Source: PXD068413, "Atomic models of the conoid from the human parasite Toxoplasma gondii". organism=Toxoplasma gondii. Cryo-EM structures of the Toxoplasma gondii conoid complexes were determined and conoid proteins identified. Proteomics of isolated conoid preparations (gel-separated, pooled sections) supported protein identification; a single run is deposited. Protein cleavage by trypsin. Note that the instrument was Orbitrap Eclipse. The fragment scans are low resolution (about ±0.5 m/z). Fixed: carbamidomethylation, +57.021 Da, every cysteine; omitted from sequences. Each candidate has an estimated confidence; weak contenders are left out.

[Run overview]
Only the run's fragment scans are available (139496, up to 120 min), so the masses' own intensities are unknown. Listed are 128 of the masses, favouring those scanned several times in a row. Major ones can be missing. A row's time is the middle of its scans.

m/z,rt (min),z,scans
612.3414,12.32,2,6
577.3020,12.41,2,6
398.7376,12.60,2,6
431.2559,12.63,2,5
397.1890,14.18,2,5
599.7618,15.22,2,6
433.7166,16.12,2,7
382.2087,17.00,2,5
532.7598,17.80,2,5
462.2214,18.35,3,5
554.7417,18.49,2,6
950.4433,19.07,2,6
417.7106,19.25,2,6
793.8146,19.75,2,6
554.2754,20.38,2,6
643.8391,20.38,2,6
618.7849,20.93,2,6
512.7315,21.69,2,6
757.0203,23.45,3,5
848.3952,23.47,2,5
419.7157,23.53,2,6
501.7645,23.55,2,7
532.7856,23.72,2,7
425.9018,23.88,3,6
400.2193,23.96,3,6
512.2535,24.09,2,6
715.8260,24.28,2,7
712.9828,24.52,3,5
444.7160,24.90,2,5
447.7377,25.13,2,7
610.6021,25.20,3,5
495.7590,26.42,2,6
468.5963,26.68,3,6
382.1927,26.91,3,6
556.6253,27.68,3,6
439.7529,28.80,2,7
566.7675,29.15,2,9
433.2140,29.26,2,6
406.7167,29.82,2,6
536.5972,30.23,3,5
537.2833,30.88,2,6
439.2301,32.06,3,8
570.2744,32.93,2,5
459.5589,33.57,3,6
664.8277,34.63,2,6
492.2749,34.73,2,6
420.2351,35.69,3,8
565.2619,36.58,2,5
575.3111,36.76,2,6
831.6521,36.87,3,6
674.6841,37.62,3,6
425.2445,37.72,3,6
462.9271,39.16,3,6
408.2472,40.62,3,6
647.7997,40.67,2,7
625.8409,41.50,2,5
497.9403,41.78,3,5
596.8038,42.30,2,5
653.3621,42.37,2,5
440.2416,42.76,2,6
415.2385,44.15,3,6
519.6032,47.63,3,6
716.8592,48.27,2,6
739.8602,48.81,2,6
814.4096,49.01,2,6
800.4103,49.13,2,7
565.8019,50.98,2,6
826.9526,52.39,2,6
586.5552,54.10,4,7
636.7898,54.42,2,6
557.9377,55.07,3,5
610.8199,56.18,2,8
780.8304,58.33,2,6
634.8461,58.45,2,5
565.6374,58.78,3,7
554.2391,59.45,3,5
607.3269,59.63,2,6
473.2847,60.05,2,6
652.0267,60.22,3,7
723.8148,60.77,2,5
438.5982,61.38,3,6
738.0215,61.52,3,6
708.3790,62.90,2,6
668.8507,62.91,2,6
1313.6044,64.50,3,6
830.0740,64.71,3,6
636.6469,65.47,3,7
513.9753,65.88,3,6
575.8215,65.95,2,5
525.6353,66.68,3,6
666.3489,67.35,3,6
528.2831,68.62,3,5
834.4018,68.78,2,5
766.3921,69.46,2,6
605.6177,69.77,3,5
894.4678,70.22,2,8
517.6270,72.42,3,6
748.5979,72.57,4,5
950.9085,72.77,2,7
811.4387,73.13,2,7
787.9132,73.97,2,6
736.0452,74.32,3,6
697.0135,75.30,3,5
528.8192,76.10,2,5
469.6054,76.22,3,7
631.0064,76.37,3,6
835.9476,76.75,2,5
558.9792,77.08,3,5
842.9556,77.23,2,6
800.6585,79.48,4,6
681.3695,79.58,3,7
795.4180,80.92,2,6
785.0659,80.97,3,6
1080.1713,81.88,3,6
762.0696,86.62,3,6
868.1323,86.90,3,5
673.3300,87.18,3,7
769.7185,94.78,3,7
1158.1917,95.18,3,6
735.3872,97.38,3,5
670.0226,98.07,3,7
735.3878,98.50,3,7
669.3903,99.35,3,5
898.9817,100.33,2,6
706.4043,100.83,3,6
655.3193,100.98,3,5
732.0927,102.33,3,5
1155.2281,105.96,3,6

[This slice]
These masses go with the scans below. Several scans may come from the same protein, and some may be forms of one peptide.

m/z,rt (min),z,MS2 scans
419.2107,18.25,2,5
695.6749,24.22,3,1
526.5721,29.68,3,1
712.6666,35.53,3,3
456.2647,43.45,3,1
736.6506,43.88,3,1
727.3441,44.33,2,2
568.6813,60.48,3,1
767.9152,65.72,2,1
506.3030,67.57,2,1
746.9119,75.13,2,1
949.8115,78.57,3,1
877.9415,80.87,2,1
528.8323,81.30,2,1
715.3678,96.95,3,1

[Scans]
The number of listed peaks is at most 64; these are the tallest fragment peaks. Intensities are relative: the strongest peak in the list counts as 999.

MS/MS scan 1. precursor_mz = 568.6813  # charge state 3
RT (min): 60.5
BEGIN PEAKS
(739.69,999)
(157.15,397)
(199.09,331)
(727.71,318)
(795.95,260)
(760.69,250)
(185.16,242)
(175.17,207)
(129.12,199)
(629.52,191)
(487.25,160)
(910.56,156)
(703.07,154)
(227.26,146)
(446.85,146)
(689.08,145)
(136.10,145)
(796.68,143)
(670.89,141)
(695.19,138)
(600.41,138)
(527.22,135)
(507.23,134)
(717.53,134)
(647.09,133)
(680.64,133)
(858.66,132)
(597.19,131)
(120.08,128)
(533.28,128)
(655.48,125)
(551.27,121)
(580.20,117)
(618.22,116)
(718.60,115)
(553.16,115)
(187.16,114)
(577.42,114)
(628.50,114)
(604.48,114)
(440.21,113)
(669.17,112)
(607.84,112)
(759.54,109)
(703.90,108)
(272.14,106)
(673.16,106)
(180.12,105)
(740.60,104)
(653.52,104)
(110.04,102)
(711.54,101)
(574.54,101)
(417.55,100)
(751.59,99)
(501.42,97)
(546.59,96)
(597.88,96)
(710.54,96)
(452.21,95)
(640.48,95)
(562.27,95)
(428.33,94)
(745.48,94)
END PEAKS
Peptide call: LLGQVRPQIVIGTPGR, probability 99%
Protein: ATP-dependent RNA helicase (TGME49_270620, S8EYD0)
Ion assignments:
y1-18 157.15
y1 175.17
a2 199.09
b2 227.26
b8(2+) 446.85
y5 487.25
b10(2+) 553.16
y6 600.41
y12(2+) 647.09
y14(2+) 739.69
y15(2+) 795.95

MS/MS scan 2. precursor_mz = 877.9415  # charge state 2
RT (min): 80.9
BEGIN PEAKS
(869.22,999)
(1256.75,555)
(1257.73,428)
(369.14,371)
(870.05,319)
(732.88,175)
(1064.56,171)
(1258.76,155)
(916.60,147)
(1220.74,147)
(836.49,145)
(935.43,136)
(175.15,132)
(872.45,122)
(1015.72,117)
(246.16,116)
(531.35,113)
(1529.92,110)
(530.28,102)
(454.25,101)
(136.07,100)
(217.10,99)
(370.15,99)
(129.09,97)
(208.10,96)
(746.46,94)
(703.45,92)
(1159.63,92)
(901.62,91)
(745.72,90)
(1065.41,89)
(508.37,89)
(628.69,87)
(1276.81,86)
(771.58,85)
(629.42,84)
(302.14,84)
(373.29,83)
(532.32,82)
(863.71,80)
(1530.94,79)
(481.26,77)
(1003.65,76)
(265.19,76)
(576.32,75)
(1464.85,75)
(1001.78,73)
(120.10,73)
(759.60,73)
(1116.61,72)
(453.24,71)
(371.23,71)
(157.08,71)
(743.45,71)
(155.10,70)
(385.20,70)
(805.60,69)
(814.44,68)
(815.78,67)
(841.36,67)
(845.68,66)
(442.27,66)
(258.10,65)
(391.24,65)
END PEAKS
Peptide call: QPCIPSAEILDNLER, probability 99%
Protein: Nucleoporin FG repeat region protein (TGME49_313430, S8EXW7)
Ion assignments:
y1-18 157.08
y1 175.15
b2-18 208.10
b3-17 369.14
b3-17 isotope 370.15
b4-18 481.26
y4 531.35
y6 759.60
parent-18(2+) 869.22
y7 872.45
y8 1001.78
y10 1159.63
y11 1256.75
y11 isotope 1257.73
y13 1529.92
y13 isotope 1530.94

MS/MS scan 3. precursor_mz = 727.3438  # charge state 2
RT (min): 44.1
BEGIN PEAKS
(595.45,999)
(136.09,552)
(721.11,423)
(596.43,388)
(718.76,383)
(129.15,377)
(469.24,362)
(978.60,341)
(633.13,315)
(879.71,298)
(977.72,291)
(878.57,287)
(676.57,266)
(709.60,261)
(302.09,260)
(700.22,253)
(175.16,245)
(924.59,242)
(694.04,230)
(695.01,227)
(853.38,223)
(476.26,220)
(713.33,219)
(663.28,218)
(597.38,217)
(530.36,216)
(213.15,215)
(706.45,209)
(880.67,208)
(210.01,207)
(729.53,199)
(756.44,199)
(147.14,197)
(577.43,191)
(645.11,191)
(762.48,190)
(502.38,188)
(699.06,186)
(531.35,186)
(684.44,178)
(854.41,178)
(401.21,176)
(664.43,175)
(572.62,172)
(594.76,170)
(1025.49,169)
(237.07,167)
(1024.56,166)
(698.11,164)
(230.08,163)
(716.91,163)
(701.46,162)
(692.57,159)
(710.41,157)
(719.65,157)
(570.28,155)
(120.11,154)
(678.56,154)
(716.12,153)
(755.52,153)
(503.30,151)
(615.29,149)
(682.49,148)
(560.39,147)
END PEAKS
Peptide call: DADVESEIPPPER, probability 90%
Protein: Nucleoporin FG repeat region protein (TGME49_313430, S8EXW7)
Ion assignments:
y1 175.16
b3 302.09
b4 or y3 401.21
b5 530.36
y5 595.45
y5 isotope 596.43
parent-18(2+) 718.76
y8 924.59

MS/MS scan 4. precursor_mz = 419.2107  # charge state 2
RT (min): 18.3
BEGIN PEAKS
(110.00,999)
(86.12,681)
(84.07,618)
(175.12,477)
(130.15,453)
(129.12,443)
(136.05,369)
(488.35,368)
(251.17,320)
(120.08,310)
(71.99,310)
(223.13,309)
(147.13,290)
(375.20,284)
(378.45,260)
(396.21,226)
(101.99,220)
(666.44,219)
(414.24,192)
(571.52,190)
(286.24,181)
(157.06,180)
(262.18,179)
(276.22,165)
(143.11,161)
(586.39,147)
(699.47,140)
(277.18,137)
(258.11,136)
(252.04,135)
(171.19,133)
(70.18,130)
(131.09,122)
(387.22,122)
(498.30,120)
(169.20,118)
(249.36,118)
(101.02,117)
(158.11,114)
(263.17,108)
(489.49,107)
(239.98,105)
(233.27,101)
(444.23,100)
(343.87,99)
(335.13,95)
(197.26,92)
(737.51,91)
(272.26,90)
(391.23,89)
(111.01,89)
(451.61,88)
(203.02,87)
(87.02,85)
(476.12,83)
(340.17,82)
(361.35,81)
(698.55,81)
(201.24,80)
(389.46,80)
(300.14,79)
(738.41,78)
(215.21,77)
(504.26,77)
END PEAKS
Peptide call: not identified

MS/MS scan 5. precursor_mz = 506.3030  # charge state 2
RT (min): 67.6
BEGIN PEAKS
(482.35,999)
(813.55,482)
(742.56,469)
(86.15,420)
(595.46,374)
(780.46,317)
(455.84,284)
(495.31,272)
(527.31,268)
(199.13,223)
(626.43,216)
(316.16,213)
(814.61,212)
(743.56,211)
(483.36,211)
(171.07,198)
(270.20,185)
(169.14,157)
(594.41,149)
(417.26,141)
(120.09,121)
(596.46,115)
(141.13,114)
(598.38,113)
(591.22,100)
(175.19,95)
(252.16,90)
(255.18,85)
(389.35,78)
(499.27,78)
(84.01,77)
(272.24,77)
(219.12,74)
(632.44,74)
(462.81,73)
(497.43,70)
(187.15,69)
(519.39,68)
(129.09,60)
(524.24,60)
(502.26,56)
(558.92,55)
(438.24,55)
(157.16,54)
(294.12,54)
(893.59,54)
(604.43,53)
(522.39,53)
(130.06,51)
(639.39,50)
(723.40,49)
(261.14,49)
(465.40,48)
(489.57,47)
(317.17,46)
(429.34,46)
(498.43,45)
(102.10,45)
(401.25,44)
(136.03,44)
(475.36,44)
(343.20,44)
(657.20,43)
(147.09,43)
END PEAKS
Peptide call: TPAFLPLPR, probability 99%
Protein: Nucleoporin FG repeat region protein (TGME49_313430, S8EXW7)
Ion assignments:
imm. L/I 86.15
imm. F 120.09
y1-18 157.16
a2 171.07
y1 175.19
b2 199.13
b3-18 252.16
y2-17 255.18
b3 270.20
y2 272.24
b4 417.26
y8(2+) 455.84
y4-17 465.40
y4 482.35
y4 isotope 483.36
parent-18(2+) 497.43
y5 595.46
y5 isotope 596.46
y6 742.56
y6 isotope 743.56
y7 813.55
y7 isotope 814.61
y8-17 893.59

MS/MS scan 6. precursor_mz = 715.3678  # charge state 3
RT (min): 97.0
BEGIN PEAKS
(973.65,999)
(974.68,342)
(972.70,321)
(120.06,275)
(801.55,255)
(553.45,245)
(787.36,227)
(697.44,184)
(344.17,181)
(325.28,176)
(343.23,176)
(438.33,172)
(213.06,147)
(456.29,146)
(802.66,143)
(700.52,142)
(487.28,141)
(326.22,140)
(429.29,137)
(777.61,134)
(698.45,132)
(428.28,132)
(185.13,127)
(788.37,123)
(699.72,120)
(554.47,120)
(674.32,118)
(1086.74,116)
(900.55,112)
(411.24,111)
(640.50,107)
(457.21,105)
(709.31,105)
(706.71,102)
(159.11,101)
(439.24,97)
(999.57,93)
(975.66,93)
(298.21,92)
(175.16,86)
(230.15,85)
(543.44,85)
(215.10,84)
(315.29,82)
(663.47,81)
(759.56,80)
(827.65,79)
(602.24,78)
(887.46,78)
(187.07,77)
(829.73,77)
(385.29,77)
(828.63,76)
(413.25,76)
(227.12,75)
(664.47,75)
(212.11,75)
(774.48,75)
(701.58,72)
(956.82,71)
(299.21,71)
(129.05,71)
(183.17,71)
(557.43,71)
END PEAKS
Peptide call: none found

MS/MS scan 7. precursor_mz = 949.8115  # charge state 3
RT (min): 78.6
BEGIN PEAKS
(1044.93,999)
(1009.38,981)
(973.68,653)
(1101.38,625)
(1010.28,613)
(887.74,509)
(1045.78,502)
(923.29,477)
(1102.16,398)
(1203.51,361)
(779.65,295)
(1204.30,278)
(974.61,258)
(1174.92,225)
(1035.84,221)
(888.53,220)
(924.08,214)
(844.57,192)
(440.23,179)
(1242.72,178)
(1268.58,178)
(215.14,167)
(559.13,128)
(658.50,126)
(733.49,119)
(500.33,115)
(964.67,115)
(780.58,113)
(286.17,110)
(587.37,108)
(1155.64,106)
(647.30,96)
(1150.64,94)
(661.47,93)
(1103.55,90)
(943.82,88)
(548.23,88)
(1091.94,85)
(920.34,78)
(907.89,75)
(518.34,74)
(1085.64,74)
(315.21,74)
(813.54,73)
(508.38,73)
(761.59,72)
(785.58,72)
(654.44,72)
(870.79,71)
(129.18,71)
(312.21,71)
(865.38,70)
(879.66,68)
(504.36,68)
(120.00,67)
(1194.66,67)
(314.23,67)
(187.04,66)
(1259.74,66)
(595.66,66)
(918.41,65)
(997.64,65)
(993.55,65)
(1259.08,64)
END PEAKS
Peptide call: DVVEGFLAATASEPATSSATAAEGSVRPR, probability 90%
Protein: Rhoptry kinase family protein ROP19A (ROP19A, S8GEY5)
Ion assignments:
imm. F 120.00
a2 187.04
b2 215.14
a3 286.17
b3 314.23
b5 500.33
b6 647.30
y6-17 654.44
y16(2+) 779.65
b8-18 813.54
y18(2+) 887.74
y19(2+) 923.29
parent-18(3+) 943.82
y20-18(2+) 964.67
y20(2+) 973.68
y21(2+) 1009.38
y22(2+) 1044.93
y23(2+) 1101.38
y24(2+) 1174.92
y25(2+) 1203.51

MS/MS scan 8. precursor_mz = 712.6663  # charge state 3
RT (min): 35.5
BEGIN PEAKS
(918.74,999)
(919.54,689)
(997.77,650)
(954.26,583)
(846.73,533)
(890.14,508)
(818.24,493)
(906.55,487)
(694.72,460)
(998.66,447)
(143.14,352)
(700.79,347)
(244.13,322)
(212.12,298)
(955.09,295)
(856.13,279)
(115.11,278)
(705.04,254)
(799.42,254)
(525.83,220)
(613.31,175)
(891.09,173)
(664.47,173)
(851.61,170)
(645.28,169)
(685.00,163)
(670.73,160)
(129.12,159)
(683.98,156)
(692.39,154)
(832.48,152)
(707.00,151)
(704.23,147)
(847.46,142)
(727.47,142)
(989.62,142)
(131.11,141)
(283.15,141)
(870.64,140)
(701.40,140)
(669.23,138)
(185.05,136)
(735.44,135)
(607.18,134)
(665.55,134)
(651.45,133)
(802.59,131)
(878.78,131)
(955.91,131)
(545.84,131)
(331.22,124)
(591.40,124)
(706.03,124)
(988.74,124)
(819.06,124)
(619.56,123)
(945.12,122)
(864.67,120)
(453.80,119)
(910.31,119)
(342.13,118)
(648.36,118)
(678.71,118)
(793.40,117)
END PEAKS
Peptide call: AASAGSGPESQRDEDSLFSPK, probability 99%
Protein: Nucleoporin FG repeat region protein (TGME49_313430, S8EXW7)
Ion assignments:
a2 115.11
y1-18 129.12
b2 143.14
b3-18 212.12
y2 244.13
b4-18 283.15
y3 331.22
y14(3+) 545.84
y5 591.40
y12(2+) 705.04
parent-18(3+) 707.00
y7 793.40
y14(2+) 818.24
y15(2+) 846.73
y16(2+) 890.14
y17(2+) 918.74
y18(2+) 954.26
y19(2+) 997.77

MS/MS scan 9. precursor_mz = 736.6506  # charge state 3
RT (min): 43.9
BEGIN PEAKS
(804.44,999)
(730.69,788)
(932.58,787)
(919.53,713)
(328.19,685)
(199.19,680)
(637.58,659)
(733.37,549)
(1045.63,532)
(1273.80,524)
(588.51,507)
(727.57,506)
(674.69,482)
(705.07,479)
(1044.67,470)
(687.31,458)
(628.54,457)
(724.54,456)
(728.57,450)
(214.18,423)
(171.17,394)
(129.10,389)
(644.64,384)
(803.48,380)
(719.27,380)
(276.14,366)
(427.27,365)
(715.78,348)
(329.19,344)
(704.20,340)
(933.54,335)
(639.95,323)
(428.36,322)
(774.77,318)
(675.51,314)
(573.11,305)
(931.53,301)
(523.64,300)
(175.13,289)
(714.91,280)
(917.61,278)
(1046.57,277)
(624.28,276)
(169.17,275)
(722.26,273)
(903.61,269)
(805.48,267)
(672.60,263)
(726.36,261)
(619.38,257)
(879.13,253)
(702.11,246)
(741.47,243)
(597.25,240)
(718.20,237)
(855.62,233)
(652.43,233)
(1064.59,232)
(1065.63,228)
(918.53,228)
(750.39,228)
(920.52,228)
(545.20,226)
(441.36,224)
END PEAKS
Peptide call: AAALAEASECDAEDANEVDTR, probability 90%
Protein: Nucleoporin FG repeat region protein (TGME49_313430, S8EXW7)
Ion assignments:
y1 175.13
b3 214.18
y2 276.14
b11(2+) 545.20
y5 619.38
parent-18(3+) 730.69
y6 733.37
y7 804.44
y7 isotope 805.48
y8 919.53
y8 isotope 920.52

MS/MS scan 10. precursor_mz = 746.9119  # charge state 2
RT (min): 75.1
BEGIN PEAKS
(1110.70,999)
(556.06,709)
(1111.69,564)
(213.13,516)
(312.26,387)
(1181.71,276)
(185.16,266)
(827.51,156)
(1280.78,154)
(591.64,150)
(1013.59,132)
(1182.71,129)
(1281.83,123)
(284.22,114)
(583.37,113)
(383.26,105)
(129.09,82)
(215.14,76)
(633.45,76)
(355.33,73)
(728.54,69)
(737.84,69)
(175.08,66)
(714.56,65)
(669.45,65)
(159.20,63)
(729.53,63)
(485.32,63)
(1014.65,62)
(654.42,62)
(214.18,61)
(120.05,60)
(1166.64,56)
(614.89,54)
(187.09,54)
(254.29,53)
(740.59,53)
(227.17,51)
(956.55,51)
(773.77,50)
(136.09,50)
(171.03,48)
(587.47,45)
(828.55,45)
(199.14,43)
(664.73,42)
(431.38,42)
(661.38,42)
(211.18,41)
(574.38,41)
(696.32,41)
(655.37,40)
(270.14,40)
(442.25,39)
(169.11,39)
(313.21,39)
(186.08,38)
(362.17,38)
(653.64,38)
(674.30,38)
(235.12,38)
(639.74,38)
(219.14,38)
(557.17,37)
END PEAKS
Peptide call: VIVAPGESALAFYR, probability 99%
Protein: Cytochrome c oxidase assembly protein COX11 protein, putative (TGME49_202800, S8F980)
Ion assignments:
imm. F 120.05
imm. Y 136.09
y1 175.08
a2 185.16
b2 213.13
a3 284.22
b3 312.26
a4 355.33
b4 383.26
y3 485.32
y10(2+) or y4 556.06
y11(2+) 591.64
y5 669.45
y6 740.59
y7 827.51
y7 isotope 828.55
y8 956.55
y9 1013.59
y9 isotope 1014.65
y10 1110.70
y10 isotope 1111.69
y11 1181.71
y11 isotope 1182.71
y12 1280.78
y12 isotope 1281.83

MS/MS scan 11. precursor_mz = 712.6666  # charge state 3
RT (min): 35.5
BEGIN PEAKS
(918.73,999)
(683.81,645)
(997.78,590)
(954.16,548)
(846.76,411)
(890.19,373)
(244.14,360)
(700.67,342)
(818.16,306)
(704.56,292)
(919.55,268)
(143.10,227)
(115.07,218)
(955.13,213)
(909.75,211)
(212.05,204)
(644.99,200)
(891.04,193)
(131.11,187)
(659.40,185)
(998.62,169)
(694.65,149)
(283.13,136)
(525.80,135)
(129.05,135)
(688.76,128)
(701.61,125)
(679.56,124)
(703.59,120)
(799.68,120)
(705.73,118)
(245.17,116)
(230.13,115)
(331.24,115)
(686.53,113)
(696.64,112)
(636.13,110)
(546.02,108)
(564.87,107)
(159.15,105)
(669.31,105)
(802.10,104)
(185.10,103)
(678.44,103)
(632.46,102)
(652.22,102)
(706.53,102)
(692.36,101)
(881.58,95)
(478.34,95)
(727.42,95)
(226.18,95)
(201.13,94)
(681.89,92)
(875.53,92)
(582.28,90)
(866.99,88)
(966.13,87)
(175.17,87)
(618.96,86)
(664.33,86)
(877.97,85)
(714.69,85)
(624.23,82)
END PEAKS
The same precursor as scan 8 and at about the same time. Recurring here: that scan's y2, y3, y14(2+), y15(2+), y16(2+), y17(2+), y18(2+) and y19(2+).
Peptide call: AASAGSGPESQRDEDSLFSPK, probability 99%
Protein: Nucleoporin FG repeat region protein (TGME49_313430, S8EXW7)
Ion assignments:
a2 115.07
y1-18 129.05
b2 143.10
b3-18 212.05
y2-18 226.18
b3 230.13
y2 244.14
b4-18 283.13
y3 331.24
y4 478.34
y15(3+) 564.87
y6 678.44
y14(2+) 818.16
y15(2+) 846.76
y16(2+) 890.19
y17(2+) 918.73
y18(2+) 954.16
y19(2+) 997.78

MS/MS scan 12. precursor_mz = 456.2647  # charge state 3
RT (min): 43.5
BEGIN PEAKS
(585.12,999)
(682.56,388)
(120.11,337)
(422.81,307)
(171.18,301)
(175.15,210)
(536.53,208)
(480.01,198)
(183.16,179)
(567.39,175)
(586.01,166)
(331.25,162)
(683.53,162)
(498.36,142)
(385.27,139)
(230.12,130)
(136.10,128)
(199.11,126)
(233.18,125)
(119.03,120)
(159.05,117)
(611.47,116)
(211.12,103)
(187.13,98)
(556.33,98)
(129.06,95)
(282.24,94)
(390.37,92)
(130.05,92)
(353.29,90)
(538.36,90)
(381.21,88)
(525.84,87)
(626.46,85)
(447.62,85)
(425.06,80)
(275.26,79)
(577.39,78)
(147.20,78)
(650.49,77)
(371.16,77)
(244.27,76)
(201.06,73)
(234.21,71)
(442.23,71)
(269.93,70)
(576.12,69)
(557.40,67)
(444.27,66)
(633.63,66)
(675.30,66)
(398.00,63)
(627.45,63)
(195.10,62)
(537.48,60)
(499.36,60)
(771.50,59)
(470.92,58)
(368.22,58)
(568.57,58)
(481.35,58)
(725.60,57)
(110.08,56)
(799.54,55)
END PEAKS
Peptide call: TPPLAVLTAGDRR, probability 99%
Protein: Nucleoporin FG repeat region protein (TGME49_313430, S8EXW7)
Ion assignments:
a2 171.18
y1 175.15
b2 199.11
y2 331.25
a4 381.21
y11(3+) 390.37
y12(3+) 422.81
y8(2+) 444.27
y9(2+) 480.01
y10(2+) 536.53
y5-18 556.33
y11(2+) 585.12
y12(2+) 633.63
y6 675.30

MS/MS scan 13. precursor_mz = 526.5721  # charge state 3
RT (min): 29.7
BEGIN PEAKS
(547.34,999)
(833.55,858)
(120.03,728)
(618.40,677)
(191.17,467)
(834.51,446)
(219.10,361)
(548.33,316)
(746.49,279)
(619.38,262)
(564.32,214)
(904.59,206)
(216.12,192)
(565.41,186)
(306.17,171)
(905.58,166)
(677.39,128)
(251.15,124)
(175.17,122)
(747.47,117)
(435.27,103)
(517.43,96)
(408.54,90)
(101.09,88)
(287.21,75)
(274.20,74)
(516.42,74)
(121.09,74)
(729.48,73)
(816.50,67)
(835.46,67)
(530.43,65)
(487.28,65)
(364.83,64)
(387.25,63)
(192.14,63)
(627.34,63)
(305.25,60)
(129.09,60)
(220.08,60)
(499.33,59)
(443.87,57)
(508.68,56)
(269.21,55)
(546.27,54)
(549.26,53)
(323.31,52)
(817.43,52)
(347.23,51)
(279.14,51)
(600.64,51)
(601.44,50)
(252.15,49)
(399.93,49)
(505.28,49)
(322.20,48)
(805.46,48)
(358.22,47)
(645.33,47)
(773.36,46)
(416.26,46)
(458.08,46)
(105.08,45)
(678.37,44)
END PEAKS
Peptide call: unidentified

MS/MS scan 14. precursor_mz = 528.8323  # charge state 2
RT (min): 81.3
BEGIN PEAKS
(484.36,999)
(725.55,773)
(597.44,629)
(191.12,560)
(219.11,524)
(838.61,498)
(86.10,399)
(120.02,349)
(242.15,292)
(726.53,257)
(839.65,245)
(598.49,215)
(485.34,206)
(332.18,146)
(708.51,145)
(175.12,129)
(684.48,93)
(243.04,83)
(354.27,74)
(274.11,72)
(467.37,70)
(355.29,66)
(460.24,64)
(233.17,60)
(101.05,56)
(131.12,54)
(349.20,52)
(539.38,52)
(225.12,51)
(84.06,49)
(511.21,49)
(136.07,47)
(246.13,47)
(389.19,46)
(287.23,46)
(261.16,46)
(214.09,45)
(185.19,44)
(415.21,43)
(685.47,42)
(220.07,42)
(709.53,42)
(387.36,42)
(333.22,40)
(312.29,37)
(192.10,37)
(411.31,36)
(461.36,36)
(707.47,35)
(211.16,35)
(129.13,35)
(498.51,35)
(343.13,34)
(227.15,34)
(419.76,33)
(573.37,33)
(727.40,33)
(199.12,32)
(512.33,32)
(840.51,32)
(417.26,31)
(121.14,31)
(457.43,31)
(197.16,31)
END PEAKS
Peptide call: AFLQLPLVR, probability 99%
Protein: Nucleoporin FG repeat region protein (TGME49_313430, S8EXW7)
Ion assignments:
imm. L/I 86.10
imm. F 120.02
y1 175.12
a2 191.12
b2 219.11
y2 274.11
b3 332.18
y3 387.36
y7(2+) 419.76
b4 460.24
y4-17 467.37
y4 484.36
y4 isotope 485.34
b5 573.37
y5 597.44
y5 isotope 598.49
y6-18 707.47
y6-17 708.51
y6-17 isotope 709.53
y6 725.55
y6 isotope 726.53
y7 838.61
y7 isotope 839.65

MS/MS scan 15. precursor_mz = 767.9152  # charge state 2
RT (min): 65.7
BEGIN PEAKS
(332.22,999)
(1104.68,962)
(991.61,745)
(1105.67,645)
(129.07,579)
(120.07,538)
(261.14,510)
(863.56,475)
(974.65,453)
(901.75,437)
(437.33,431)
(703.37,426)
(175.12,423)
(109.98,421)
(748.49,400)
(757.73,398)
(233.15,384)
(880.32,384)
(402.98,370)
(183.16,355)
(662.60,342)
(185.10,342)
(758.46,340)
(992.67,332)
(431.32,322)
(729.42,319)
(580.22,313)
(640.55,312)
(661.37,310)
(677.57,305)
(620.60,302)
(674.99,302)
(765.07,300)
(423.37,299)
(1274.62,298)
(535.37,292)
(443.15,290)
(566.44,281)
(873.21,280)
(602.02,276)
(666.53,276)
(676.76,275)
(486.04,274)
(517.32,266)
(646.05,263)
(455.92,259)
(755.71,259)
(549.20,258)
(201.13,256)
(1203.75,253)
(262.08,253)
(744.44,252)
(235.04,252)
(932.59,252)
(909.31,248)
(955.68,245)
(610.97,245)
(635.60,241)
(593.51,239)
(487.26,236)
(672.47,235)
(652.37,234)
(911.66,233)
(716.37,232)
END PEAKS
Peptide call: LFAVIQDAQTSVSR, probability 99%
Protein: ATP-dependent RNA helicase (TGME49_270620, S8EYD0)
Ion assignments:
imm. F 120.07
y1 175.12
a2 233.15
b2 261.14
b3 332.22
y8-18(2+) 423.37
b4 431.32
y5 549.20
y11-18(2+) 593.51
b6 672.47
y6 677.57
y7 748.49
y8 863.56
y9 991.61
y9 isotope 992.67
y10 1104.68
y10 isotope 1105.67
y11 1203.75
y12 1274.62

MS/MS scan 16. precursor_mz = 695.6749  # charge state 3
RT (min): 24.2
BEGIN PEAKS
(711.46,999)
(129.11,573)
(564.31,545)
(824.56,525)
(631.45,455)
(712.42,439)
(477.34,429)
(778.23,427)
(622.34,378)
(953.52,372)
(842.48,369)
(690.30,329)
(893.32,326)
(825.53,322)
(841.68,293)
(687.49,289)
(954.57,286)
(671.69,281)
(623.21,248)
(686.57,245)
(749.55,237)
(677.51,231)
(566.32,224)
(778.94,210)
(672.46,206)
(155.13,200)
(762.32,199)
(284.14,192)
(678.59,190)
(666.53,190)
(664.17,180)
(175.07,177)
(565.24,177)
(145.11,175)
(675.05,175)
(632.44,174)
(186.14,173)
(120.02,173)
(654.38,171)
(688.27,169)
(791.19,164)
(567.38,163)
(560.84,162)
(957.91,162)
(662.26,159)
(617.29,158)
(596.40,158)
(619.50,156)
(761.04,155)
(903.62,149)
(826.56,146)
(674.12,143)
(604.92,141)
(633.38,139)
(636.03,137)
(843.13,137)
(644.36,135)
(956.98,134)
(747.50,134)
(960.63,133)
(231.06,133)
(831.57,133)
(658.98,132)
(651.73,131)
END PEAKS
Peptide call: ATETKGEETGKEIFSGASSR, probability 99%
Protein: Nucleoporin FG repeat region protein (TGME49_313430, S8EXW7)
Ion assignments:
imm. F 120.02
a2 145.11
b2-18 155.13
y1 or y3(2+) 175.07
y5 477.34
y6 564.31
y6 isotope 565.24
b12-18(2+) 622.34
b12(2+) 631.45
y7 711.46
y7 isotope 712.42
y14(2+) 749.55
y15(2+) 778.23
y8 824.56
y8 isotope 825.53
b18-18(2+) 903.62
y9 953.52
y9 isotope 954.57
y18(2+) 956.98

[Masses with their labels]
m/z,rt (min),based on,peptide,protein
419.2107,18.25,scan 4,unknown,-
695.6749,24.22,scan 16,ATETKGEETGKEIFSGASSR,Nucleoporin FG repeat region protein (S8EXW7)
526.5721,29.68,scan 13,unknown,-
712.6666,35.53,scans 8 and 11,AASAGSGPESQRDEDSLFSPK,Nucleoporin FG repeat region protein (S8EXW7)
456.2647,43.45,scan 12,TPPLAVLTAGDRR,Nucleoporin FG repeat region protein (S8EXW7)
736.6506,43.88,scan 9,AAALAEASECDAEDANEVDTR,Nucleoporin FG repeat region protein (S8EXW7)
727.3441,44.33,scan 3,DADVESEIPPPER,Nucleoporin FG repeat region protein (S8EXW7)
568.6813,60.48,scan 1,LLGQVRPQIVIGTPGR,ATP-dependent RNA helicase (S8EYD0)
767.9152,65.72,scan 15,LFAVIQDAQTSVSR,ATP-dependent RNA helicase (S8EYD0)
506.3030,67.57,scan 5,TPAFLPLPR,Nucleoporin FG repeat region protein (S8EXW7)
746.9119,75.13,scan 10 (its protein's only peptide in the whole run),VIVAPGESALAFYR,"Cytochrome c oxidase assembly protein COX11 protein, putative (S8F980) (rests on one peptide)"
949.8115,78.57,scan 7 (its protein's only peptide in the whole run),DVVEGFLAATASEPATSSATAAEGSVRPR,ROP19A (rests on one peptide)
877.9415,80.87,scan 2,QPCIPSAEILDNLER,Nucleoporin FG repeat region protein (S8EXW7)
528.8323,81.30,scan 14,AFLQLPLVR,Nucleoporin FG repeat region protein (S8EXW7)
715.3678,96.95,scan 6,unknown,-

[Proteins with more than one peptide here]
- Scans 1 and 15: 2 peptides of ATP-dependent RNA helicase (TGME49_270620, S8EYD0). These scans cover residues 425-454 of its 943 residues.
- Scans 2, 3, 5, 8, 9, 11, 12, 14 and 16: 8 peptides of Nucleoporin FG repeat region protein (TGME49_313430, S8EXW7). These scans cover residues 4014-4049, 4533-4541, 4604-4624, 4782-4790, 5198-5210, 5267-5279 and 5568-5587 of its 5638 residues.